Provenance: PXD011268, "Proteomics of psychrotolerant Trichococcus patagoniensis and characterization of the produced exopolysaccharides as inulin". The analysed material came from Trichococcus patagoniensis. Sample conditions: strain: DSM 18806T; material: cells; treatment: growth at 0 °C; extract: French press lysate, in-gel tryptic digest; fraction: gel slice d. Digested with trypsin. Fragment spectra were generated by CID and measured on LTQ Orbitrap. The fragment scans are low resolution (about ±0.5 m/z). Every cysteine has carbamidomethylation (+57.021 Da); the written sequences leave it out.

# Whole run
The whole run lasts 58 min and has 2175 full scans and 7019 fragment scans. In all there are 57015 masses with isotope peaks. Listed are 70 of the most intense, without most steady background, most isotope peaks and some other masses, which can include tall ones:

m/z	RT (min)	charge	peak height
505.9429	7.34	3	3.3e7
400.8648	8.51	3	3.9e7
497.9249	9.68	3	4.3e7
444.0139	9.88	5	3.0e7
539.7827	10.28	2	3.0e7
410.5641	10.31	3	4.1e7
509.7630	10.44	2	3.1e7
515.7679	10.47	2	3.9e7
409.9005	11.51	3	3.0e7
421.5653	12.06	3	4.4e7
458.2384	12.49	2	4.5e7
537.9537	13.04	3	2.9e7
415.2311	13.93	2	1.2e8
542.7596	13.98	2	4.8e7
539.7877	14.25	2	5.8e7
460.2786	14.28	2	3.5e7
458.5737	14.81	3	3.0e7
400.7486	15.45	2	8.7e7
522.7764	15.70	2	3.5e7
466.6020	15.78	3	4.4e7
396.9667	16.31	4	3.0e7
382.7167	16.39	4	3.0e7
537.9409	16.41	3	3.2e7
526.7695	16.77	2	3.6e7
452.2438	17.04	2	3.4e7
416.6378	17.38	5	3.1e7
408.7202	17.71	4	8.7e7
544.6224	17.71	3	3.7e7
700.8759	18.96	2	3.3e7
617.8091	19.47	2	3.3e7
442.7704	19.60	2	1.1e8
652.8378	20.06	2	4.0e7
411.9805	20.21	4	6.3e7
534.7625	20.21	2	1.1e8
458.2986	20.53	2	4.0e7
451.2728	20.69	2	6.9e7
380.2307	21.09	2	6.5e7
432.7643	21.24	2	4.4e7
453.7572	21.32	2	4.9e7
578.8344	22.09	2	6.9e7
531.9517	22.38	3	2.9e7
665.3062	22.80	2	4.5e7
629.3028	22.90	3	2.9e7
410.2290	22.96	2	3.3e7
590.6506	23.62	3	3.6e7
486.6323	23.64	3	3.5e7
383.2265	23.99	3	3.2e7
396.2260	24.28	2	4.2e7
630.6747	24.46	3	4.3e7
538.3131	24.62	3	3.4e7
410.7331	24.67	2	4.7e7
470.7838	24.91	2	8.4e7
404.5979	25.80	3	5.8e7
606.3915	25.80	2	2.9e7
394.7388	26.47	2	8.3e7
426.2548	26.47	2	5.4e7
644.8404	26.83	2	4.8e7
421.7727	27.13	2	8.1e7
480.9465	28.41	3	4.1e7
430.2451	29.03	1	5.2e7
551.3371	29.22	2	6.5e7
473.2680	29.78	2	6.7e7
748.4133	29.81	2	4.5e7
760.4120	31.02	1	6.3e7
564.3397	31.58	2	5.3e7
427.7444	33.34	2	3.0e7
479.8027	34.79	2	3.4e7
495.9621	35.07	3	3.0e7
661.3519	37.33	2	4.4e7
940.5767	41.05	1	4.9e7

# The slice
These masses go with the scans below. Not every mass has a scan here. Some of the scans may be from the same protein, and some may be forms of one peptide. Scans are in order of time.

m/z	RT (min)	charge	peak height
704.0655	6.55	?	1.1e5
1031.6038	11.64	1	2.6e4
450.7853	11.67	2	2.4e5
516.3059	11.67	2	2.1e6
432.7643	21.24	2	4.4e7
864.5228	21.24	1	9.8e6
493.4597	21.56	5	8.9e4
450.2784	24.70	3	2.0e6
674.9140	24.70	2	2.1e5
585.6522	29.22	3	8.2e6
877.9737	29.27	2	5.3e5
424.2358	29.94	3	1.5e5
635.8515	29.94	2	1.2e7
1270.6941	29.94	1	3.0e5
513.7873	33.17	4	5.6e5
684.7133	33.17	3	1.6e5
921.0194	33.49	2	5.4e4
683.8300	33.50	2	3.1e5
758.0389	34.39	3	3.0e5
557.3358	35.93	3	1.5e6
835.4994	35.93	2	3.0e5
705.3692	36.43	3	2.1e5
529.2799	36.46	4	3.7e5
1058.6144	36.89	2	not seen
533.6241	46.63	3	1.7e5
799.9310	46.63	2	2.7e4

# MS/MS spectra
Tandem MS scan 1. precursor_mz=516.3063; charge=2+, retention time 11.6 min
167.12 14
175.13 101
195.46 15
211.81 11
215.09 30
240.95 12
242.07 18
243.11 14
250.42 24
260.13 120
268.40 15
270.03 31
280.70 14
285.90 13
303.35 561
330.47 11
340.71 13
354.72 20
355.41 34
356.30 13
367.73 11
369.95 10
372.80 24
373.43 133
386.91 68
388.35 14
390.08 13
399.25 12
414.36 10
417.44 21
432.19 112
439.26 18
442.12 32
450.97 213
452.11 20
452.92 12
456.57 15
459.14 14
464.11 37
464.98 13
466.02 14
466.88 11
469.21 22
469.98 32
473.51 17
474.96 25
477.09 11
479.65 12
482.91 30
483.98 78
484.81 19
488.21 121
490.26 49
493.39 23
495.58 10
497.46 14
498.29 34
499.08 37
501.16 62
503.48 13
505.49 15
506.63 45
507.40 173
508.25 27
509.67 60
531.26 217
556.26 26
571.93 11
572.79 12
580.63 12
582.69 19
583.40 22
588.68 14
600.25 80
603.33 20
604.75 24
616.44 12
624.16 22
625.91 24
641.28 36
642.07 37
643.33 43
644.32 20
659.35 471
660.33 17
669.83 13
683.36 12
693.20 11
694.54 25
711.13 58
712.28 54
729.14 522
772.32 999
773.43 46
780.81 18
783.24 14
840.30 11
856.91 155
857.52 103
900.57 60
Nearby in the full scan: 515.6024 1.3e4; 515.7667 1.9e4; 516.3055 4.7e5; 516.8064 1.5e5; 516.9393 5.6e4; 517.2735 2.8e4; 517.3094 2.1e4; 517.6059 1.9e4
Interpreted peaks: 772.32: y6, 303.35: y2, 729.14: b6, 659.35: y5, 531.26: y4, 450.97: y7++, 507.40: parent-H2O++, 373.43: b3, 260.13: b2, 432.19: y3, 857.52: b7, 175.13: y1, 600.25: b5, 501.16: b4, 900.57: y7, 773.43: y6 13C, 641.28: y5-H2O, 583.40: b5-NH3, 660.33: y5 13C
Call: MKLQVEKR
P(correct): 0.99
Next best: n/a

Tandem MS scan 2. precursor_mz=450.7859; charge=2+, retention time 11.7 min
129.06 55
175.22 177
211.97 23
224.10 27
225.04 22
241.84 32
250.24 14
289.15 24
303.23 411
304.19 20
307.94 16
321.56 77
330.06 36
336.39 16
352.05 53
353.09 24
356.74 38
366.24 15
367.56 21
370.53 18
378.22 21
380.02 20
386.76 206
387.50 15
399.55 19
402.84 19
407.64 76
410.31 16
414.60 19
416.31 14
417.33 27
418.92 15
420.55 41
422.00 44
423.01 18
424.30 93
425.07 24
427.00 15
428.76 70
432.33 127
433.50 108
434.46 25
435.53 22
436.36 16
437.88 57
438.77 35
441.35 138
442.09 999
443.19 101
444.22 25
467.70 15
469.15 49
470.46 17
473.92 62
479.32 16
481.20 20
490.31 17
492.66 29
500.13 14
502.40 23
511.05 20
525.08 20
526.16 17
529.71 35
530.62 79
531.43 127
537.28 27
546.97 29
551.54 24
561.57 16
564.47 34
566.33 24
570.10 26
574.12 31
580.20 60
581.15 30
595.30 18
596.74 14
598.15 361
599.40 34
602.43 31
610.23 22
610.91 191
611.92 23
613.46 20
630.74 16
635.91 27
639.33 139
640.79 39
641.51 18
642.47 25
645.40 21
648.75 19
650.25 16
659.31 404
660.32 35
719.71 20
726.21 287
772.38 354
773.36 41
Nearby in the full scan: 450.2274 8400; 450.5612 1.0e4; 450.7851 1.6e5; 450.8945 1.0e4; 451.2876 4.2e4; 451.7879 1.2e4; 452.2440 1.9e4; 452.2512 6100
Compared with scan 1, this peptide measures about 131.04 Da lighter. Shared peaks include scan 1's y1, y2, y3, y4, y5 and y6. Shifted by that mass: that scan's b5 to 469.15 (b4 here), b6 to 598.15 (b5 here), b7 to 726.21 (b6 here).
Interpreted peaks: 442.09: parent-H2O++, 303.23: y2, 659.31: y5, 598.15: b5, 772.38: y6, 726.21: b6, 386.76: y6++, 175.22: y1, 531.43: y4, 432.33: y3, 469.15: b4, 773.36: y6 13C, 660.32: y5 13C, 224.10: b2-H2O
Call: KLQVEKR
P(correct): 0.99
Next best: n/a

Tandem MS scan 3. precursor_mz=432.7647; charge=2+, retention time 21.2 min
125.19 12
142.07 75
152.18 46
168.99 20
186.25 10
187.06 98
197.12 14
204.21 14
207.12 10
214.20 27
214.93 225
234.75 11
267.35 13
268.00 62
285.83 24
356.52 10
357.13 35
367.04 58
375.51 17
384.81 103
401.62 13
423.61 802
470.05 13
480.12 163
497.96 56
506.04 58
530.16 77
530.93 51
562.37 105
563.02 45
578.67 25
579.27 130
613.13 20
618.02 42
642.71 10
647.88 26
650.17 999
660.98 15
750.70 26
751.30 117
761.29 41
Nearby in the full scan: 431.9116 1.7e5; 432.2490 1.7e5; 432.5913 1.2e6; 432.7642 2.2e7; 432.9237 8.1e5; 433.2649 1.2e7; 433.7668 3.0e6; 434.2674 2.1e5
Interpreted peaks: 650.17: y6, 423.61: parent-H2O++, 214.93: b2, 480.12: y4, 579.27: y5, 751.30: y7, 384.81: b4, 187.06: a2, 268.00: b3-H2O, 357.13: a4, 285.83: b3
Call: LTAVIYGK
P(correct): 0.99
Next best: n/a

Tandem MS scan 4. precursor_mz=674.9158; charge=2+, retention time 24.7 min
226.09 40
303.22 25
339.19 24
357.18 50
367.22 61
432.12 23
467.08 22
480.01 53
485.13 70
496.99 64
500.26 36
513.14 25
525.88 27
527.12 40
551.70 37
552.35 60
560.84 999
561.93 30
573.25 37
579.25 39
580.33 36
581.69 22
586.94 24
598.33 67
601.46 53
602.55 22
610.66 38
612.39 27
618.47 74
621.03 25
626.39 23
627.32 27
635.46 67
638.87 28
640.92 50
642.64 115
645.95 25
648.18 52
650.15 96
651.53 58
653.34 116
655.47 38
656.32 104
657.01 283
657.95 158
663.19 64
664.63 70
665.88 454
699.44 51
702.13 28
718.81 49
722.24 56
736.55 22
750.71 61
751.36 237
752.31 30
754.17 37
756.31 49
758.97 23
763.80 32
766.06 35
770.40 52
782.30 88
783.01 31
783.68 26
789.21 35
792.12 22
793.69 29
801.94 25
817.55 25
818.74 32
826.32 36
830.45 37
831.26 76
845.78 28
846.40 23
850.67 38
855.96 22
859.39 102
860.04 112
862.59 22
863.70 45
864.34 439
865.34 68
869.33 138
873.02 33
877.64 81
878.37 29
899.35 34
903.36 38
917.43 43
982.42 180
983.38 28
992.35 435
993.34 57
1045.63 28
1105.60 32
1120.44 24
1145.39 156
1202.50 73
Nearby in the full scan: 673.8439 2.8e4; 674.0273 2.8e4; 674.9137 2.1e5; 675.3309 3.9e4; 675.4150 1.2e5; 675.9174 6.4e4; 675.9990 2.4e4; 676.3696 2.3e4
Compared with scan 3, this peptide measures about 484.30 Da heavier. Shared peaks include scan 3's y4, y5, y6 and y7. Shifted by that mass: scan 3's b4 to 869.33 (b8 here).
Interpreted peaks: 560.84: y10++, 665.88: parent-H2O++, 864.34: y8, 992.35: y9, 751.36: y7, 982.42: b9, 1145.39: b10, 869.33: b8, 650.15: y6, 1202.50: b11, 485.13: b4, 865.34: y8 13C, 993.34: y9 13C, 480.01: y4, 579.25: y5, 983.38: b9 13C, 1120.44: y10, 846.40: y8-H2O, 467.08: b4-H2O
Call: LDKKLTAVIYGK
P(correct): 0.99
Next best: n/a

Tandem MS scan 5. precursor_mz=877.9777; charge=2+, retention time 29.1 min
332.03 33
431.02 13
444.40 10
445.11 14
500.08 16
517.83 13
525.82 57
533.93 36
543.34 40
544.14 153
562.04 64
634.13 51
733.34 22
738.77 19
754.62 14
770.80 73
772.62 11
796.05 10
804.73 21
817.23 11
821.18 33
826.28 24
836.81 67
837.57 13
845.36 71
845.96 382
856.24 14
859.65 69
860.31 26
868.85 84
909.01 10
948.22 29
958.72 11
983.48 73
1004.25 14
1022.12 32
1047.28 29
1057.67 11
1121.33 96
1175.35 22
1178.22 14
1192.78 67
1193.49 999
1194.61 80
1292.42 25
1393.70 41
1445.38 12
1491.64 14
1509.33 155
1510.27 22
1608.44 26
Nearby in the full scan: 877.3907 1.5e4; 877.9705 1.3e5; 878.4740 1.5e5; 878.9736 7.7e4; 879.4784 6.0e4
Interpreted peaks: 1193.49: y11, 845.96: y8, 1509.33: b14, 544.14: b5-H2O, 1121.33: b10, 868.85: parent-H2O++, 1194.61: y11 13C, 983.48: y9, 770.80: y14++, 562.04: b5, 634.13: y6, 1393.70: y13, 533.93: a5, 821.18: y15++, 1022.12: b9, 1608.44: b15, 1292.42: y12, 1510.27: b14 13C, 1175.35: y11-H2O, 733.34: y7, 804.73: b15++
Call: LTM(ox)TVPIHLVGSEDVK
P(correct): 0.99
Next best: n/a

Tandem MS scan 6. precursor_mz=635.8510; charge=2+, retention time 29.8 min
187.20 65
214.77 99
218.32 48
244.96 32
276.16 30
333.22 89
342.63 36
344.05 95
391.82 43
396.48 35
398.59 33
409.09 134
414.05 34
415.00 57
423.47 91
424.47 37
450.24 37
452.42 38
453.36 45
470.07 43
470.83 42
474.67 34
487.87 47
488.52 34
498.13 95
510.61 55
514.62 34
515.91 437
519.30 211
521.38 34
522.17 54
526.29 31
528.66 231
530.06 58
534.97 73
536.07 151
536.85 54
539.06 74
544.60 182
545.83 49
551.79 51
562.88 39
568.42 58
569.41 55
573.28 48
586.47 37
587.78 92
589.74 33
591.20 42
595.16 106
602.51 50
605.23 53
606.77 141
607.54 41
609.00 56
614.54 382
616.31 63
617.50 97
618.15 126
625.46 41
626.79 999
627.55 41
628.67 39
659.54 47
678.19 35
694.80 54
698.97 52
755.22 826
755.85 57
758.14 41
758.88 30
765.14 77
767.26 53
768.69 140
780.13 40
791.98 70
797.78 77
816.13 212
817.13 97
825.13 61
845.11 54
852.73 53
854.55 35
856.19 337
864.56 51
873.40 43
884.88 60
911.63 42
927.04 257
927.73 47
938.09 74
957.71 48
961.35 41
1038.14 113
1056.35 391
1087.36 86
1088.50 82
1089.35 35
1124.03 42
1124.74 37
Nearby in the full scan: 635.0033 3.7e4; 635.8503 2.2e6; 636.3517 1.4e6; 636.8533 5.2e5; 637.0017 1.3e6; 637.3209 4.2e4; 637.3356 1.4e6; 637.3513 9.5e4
Interpreted peaks: 626.79: parent-H2O++, 755.22: y7, 515.91: b5, 1056.35: y10, 856.19: y8, 528.66: y10++, 595.16: b6-H2O, 214.77: b2, 498.13: b5-H2O, 344.05: b3, 333.22: y3, 825.13: b8, 415.00: b4
Call: DVEATPVLLDAK
P(correct): 0.99
Next best: n/a

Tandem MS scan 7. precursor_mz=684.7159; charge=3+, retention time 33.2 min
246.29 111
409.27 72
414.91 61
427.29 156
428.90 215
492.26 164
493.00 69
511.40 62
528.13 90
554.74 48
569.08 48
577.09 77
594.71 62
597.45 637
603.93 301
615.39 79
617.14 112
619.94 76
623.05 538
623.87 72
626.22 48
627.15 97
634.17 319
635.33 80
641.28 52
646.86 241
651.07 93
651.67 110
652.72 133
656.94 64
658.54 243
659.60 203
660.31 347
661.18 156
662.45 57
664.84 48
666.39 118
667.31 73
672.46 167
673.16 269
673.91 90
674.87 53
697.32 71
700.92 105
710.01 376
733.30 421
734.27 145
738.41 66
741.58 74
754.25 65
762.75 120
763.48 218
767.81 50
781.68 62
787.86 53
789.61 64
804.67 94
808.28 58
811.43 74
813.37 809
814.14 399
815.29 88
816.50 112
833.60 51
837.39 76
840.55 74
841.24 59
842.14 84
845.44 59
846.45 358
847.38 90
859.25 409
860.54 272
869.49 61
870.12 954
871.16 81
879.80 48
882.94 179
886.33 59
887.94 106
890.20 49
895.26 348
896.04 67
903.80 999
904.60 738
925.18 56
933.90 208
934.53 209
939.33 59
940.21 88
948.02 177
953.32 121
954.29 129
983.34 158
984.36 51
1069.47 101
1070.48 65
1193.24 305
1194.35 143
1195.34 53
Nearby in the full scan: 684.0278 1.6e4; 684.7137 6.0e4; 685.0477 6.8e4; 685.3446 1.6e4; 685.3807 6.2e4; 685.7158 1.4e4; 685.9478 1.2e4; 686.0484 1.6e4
Compared with scan 5, the neutral mass is about 297.19 Da heavier. Recurring here: that scan's y6, y7 and y9. Shifted by that mass, divided by the ion's charge: that scan's b5 to 859.25 (b8 here), b15++ to 953.32 (b18++ here).
Interpreted peaks: 903.80: b17++, 870.12: y16++, 813.37: y15++, 597.45: y11++, 623.05: y17+++, 733.30: y7, 859.25: b8, 710.01: b13++, 846.45: y8 or b16++, 660.31: b12++, 634.17: y6, 603.93: b11++, 646.86: y12++, 933.90: y17++, 492.26: y9++, 983.34: y9, 427.29: b4, 734.27: y7 13C, 953.32: b18++, 762.75: y14++, 617.14: y6-NH3 or y17-H2O+++, 246.29: y2, 700.92: b13-H2O++, 1069.47: b10, 528.13: b5, 635.33: y6 13C, 577.09: y5, 697.32: y13++, 738.41: b14++, 1070.48: b10 13C, 641.28: b6-H2O, 984.36: y9 13C
Call: GQKLTMTVPIHLVGSEDVK
P(correct): 0.99
Next best: n/a

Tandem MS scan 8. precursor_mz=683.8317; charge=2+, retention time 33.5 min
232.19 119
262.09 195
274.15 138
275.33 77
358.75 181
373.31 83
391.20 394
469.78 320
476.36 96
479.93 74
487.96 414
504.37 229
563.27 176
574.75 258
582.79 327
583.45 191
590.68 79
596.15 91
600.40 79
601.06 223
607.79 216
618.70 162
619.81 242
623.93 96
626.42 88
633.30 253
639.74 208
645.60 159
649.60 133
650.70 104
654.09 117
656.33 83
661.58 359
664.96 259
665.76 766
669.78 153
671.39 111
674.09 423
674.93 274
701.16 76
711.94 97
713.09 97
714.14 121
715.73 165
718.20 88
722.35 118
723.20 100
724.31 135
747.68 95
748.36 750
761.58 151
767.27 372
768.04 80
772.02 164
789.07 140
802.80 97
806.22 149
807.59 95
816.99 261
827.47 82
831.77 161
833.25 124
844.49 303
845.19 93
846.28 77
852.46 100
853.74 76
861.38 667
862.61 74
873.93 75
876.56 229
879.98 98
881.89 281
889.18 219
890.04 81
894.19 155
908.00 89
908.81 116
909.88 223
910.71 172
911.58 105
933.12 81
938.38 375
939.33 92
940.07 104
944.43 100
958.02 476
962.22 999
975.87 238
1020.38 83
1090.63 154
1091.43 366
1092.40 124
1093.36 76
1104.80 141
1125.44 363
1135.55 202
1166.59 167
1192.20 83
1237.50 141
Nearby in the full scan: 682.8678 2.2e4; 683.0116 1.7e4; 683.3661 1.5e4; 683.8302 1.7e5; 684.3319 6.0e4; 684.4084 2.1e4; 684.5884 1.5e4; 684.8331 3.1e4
Interpreted peaks: 748.36: y6, 861.38: y7, 391.20: y3, 633.30: y5, 504.37: y4, 262.09: y2, 1166.59: y10, 1237.50: y11, 944.43: y8-H2O
Call: EAGFTLDEIESR
P(correct): 0.99
Next best: n/a

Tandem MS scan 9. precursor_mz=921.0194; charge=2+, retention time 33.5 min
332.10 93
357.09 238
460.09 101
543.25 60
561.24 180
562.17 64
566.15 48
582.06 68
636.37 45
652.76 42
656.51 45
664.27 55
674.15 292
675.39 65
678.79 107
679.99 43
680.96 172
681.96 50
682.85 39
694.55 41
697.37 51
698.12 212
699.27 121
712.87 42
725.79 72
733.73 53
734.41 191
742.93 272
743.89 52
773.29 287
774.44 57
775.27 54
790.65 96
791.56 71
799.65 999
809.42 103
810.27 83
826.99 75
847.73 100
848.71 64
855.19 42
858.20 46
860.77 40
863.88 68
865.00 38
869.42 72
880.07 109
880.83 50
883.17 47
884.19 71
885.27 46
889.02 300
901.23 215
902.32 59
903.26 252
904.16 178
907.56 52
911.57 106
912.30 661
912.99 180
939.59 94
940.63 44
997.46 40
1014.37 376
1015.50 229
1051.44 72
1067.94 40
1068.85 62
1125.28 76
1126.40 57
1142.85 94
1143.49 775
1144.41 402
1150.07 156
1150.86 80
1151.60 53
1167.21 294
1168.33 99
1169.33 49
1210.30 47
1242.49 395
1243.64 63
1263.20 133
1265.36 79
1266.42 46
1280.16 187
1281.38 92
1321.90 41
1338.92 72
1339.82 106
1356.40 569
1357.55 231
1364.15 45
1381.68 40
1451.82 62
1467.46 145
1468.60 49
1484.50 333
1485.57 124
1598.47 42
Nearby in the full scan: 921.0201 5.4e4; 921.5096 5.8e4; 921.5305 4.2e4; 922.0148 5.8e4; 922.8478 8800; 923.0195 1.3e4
Interpreted peaks: 799.65: y14++, 1143.49: y10, 1356.40: y12, 1144.41: y10 13C, 1242.49: y11, 1014.37: y9, 1484.50: y13, 1167.21: b10, 674.15: y6, 773.29: y7, 742.93: y13++, 357.09: b3, 1357.55: y12 13C, 1015.50: y9 13C, 901.23: y8, 698.12: b6, 561.24: y5, 680.96: b6-NH3, 1485.57: y13 13C, 699.27: b6 13C, 678.79: y12++, 911.57: parent-H2O++, 460.09: y4, 847.73: b15++, 1168.33: b10 13C, 332.10: y3, 826.99: b7, 884.19: y8-NH3, 582.06: b5-NH3, 863.88: y15++, 562.17: y5 13C, 1243.64: y11 13C, 902.32: y8 13C, 774.44: y7 13C, 681.96: b6-NH3 13C, 885.27: y8-NH3 13C, 997.46: y9-NH3, 1381.68: b12
Call: NEIQNVELQVITKGQK
P(correct): 0.99
Next best: n/a

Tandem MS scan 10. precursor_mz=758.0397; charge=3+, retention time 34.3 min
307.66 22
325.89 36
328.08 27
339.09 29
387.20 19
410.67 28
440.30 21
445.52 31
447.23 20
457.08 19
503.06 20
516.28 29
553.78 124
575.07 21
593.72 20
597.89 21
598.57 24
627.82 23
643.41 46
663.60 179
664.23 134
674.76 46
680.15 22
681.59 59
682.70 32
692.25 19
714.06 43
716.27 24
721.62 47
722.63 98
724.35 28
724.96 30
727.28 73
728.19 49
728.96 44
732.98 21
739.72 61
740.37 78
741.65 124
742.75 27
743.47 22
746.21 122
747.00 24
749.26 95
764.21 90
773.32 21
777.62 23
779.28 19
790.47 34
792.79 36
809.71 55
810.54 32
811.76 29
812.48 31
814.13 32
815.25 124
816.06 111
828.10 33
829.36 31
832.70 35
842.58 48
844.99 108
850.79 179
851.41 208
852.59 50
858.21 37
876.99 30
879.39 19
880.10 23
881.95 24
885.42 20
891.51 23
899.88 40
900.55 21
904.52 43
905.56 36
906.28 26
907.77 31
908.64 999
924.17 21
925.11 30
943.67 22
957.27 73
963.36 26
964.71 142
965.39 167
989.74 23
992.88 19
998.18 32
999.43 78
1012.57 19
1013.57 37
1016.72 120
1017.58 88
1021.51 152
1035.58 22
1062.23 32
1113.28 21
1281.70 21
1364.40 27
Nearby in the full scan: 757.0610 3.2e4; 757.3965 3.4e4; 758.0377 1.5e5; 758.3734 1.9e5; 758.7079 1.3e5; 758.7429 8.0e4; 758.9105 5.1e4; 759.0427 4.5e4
Interpreted peaks: 908.64: y15++, 850.79: y14++, 965.39: y16++, 1021.51: y17++, 815.25: y13++, 741.65: y12++, 764.21: b13-H2O++, 643.41: b6, 790.47: b7
Call: ETLLDAM(ox)DHPENYPQLTIR
P(correct): 0.99
Next best: n/a

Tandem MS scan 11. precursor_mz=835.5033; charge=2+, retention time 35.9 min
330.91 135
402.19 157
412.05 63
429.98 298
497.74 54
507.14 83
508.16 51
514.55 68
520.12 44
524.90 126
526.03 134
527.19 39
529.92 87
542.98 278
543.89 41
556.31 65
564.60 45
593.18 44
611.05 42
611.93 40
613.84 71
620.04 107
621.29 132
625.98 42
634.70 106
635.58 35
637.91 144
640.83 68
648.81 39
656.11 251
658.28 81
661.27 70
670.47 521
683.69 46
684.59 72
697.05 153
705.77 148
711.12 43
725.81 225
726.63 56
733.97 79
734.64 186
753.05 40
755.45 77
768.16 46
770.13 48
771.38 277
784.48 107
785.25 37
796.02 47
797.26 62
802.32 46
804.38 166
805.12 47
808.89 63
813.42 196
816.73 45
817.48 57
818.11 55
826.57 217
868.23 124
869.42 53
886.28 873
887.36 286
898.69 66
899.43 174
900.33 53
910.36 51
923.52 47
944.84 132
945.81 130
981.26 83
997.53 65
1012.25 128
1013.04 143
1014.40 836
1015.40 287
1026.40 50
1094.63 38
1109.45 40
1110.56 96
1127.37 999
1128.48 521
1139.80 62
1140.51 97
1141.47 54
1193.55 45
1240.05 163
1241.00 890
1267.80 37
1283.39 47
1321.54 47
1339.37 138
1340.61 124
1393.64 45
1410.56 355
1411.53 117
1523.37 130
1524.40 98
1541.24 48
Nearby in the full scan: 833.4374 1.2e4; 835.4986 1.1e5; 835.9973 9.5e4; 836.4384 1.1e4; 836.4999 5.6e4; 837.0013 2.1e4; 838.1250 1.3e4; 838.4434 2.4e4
Interpreted peaks: 1127.37: y10, 1241.00: y11, 886.28: y8, 1014.40: y9, 670.47: y12++ or b12++, 1128.48: y10 13C, 1410.56: b13, 429.98: b4, 1015.40: y9 13C, 887.36: y8 13C, 542.98: b5, 771.38: y7, 656.11: b6, 826.57: parent-H2O++, 899.43: b8, 402.19: y4, 705.77: b13++, 1339.37: b12 or y12, 330.91: b3 or y3, 526.03: b5-NH3, 1012.25: b9, 868.23: y8-H2O, 1411.53: b13 13C, 784.48: b7, 634.70: b11++, 1140.51: b10, 529.92: y5, 658.28: y6, 412.05: b4-H2O, 1141.47: b10 13C, 900.33: b8 13C, 1393.64: b13-NH3, 543.89: b5 13C, 1109.45: y10-H2O, 527.19: b5-NH3 13C
Call: TTQVILKDIQQAALK
P(correct): 0.99
Next best: n/a

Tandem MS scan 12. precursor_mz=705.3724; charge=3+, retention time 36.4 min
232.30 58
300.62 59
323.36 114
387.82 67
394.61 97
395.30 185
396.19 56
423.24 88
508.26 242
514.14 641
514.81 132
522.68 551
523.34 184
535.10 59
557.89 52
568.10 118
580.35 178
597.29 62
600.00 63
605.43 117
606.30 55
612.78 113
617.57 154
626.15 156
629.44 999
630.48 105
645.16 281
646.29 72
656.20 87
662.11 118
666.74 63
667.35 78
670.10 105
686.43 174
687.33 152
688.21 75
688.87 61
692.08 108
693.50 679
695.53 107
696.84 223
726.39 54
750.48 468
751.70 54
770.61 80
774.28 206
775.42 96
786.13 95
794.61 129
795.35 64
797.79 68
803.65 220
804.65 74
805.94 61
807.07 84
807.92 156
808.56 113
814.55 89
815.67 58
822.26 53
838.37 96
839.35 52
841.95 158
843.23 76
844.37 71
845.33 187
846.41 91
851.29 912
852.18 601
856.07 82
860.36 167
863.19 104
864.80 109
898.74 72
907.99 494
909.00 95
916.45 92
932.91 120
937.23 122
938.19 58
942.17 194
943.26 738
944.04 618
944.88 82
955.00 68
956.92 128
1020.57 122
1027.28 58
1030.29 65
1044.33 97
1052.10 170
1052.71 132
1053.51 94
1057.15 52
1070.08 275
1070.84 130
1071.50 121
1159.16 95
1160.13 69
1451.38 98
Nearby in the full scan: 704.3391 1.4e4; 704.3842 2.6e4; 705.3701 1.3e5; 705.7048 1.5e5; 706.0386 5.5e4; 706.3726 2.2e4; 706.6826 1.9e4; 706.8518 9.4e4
Interpreted peaks: 629.44: y17+++ or y11++, 851.29: y15++, 943.26: y17++, 522.68: y9++, 907.99: y16++, 750.48: y13++, 645.16: y5, 508.26: y4, 774.28: y6, 942.17: b17++, 845.33: y7, 580.35: y10++, 686.43: y12++, 860.36: b16++, 807.92: y14++, 932.91: b17-H2O++, 568.10: y15+++ or b16-H2O+++, 323.36: y5++, 1044.33: y9, 775.42: y6 13C, 838.37: b8-H2O, 916.45: y8, 846.41: y7 13C, 423.24: y7++, 646.29: y5 13C, 387.82: y6++, 597.29: b6-H2O
Call: EVALSDKLVDQAAEHIYGR
P(correct): 0.99
Next best: n/a

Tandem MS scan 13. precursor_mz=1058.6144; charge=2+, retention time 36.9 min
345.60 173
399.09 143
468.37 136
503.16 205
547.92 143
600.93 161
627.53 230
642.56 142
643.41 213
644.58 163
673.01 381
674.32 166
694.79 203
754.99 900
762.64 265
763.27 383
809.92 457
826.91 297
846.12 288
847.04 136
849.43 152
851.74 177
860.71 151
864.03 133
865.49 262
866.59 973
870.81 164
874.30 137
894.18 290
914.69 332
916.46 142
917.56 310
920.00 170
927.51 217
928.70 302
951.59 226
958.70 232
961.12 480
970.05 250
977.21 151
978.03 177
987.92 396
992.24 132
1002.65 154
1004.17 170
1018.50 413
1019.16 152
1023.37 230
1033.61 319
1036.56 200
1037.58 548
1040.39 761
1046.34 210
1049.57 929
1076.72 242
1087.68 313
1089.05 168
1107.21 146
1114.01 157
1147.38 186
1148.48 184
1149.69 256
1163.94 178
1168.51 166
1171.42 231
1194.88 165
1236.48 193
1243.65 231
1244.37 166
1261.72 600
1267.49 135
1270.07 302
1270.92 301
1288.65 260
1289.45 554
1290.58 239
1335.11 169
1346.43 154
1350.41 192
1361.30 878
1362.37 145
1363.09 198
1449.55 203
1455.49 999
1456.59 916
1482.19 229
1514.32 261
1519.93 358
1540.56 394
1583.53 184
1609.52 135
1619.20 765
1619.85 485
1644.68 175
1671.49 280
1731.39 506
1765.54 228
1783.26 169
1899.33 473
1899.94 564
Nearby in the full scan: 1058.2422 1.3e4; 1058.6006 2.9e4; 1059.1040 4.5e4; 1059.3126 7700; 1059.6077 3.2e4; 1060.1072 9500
Interpreted peaks: 1455.49: y14, 866.59: y16++, 1049.57: parent-H2O++, 1456.59: y14 13C, 754.99: y7, 1361.30: b13, 961.12: b9, 809.92: y15++, 846.12: b8, 1171.42: b11-H2O, 1362.37: b13 13C, 847.04: b8 13C
Call: LTAVIYGKDVEATPVLLDAK
P(correct): 0.90
Next best: n/a

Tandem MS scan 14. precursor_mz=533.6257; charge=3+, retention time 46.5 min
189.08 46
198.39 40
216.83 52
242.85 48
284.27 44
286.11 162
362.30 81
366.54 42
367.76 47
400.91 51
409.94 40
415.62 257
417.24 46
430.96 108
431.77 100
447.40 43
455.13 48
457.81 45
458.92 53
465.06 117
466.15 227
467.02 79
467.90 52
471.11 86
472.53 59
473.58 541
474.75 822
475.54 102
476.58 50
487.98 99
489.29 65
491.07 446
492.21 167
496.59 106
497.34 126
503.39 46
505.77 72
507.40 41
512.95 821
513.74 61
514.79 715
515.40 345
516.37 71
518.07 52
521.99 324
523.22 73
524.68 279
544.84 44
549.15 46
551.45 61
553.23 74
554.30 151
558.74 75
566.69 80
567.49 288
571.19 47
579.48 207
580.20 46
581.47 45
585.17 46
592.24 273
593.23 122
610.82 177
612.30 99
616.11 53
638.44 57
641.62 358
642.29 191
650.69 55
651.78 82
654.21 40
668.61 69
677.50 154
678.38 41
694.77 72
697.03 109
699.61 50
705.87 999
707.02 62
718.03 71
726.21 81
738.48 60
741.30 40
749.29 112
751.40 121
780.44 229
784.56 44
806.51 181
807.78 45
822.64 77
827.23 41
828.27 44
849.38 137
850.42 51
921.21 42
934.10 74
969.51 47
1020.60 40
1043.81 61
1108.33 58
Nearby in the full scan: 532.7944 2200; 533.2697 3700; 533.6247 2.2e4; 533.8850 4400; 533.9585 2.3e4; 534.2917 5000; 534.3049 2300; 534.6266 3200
Interpreted peaks: 705.87: y12++, 641.62: y11++, 567.49: b10++, 592.24: y10++, 466.15: y4, 579.48: y5, 610.82: b11++, 749.29: y13++, 697.03: y12-H2O++, 471.11: y12+++, 726.21: y6, 467.02: y4 13C, 189.08: b2, 503.39: b5, 1020.60: b9
Call: TSQVSLEKFLSGFR
P(correct): 0.99
Next best: n/a

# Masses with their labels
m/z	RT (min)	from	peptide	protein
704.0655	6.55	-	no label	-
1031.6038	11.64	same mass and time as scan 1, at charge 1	MKLQVEKR	rplY
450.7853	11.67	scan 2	KLQVEKR	rplY
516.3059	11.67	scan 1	MKLQVEKR	rplY
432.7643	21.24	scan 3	LTAVIYGK	rplY
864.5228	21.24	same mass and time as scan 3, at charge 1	LTAVIYGK	rplY
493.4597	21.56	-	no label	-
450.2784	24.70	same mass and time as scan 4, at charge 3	LDKKLTAVIYGK	rplY
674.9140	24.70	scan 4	LDKKLTAVIYGK	rplY
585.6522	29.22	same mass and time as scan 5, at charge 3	LTM(ox)TVPIHLVGSEDVK	rplY
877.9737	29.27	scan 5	LTM(ox)TVPIHLVGSEDVK	rplY
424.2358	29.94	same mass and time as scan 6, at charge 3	DVEATPVLLDAK	rplY
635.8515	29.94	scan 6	DVEATPVLLDAK	rplY
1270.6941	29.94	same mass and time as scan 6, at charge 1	DVEATPVLLDAK	rplY
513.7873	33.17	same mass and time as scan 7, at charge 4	GQKLTMTVPIHLVGSEDVK	rplY
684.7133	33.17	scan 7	GQKLTMTVPIHLVGSEDVK	rplY
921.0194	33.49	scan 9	NEIQNVELQVITKGQK	rplY
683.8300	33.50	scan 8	EAGFTLDEIESR	DegV family protein with EDD domain (A0A2T5IJW6)
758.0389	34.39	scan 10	ETLLDAM(ox)DHPENYPQLTIR	Formate acetyltransferase (A0A2T5IKY9)
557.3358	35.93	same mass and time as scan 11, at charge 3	TTQVILKDIQQAALK	rplY
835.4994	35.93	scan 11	TTQVILKDIQQAALK	rplY
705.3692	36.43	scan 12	EVALSDKLVDQAAEHIYGR	Phosphate-specific transport system accessory protein PhoU (A0A2T5IMH4)
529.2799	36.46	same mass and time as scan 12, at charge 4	EVALSDKLVDQAAEHIYGR	Phosphate-specific transport system accessory protein PhoU (A0A2T5IMH4)
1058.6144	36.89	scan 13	LTAVIYGKDVEATPVLLDAK	rplY
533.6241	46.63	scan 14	TSQVSLEKFLSGFR	DegV family protein with EDD domain (A0A2T5IJW6)
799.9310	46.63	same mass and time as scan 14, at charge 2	TSQVSLEKFLSGFR	DegV family protein with EDD domain (A0A2T5IJW6)

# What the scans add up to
- Scans 1, 2, 3, 4, 5, 6, 7, 9, 11 and 13: 10 peptides of Large ribosomal subunit protein bL25 (rplY, A0A2T5IE17). These scans cover residues 1-8, 21-44 and 68-114 of its 198 residues.
- Scans 8 and 14: 2 peptides of DegV family protein with EDD domain (C8U37_1107, A0A2T5IJW6). These scans cover residues 58-71 and 136-147 of its 283 residues.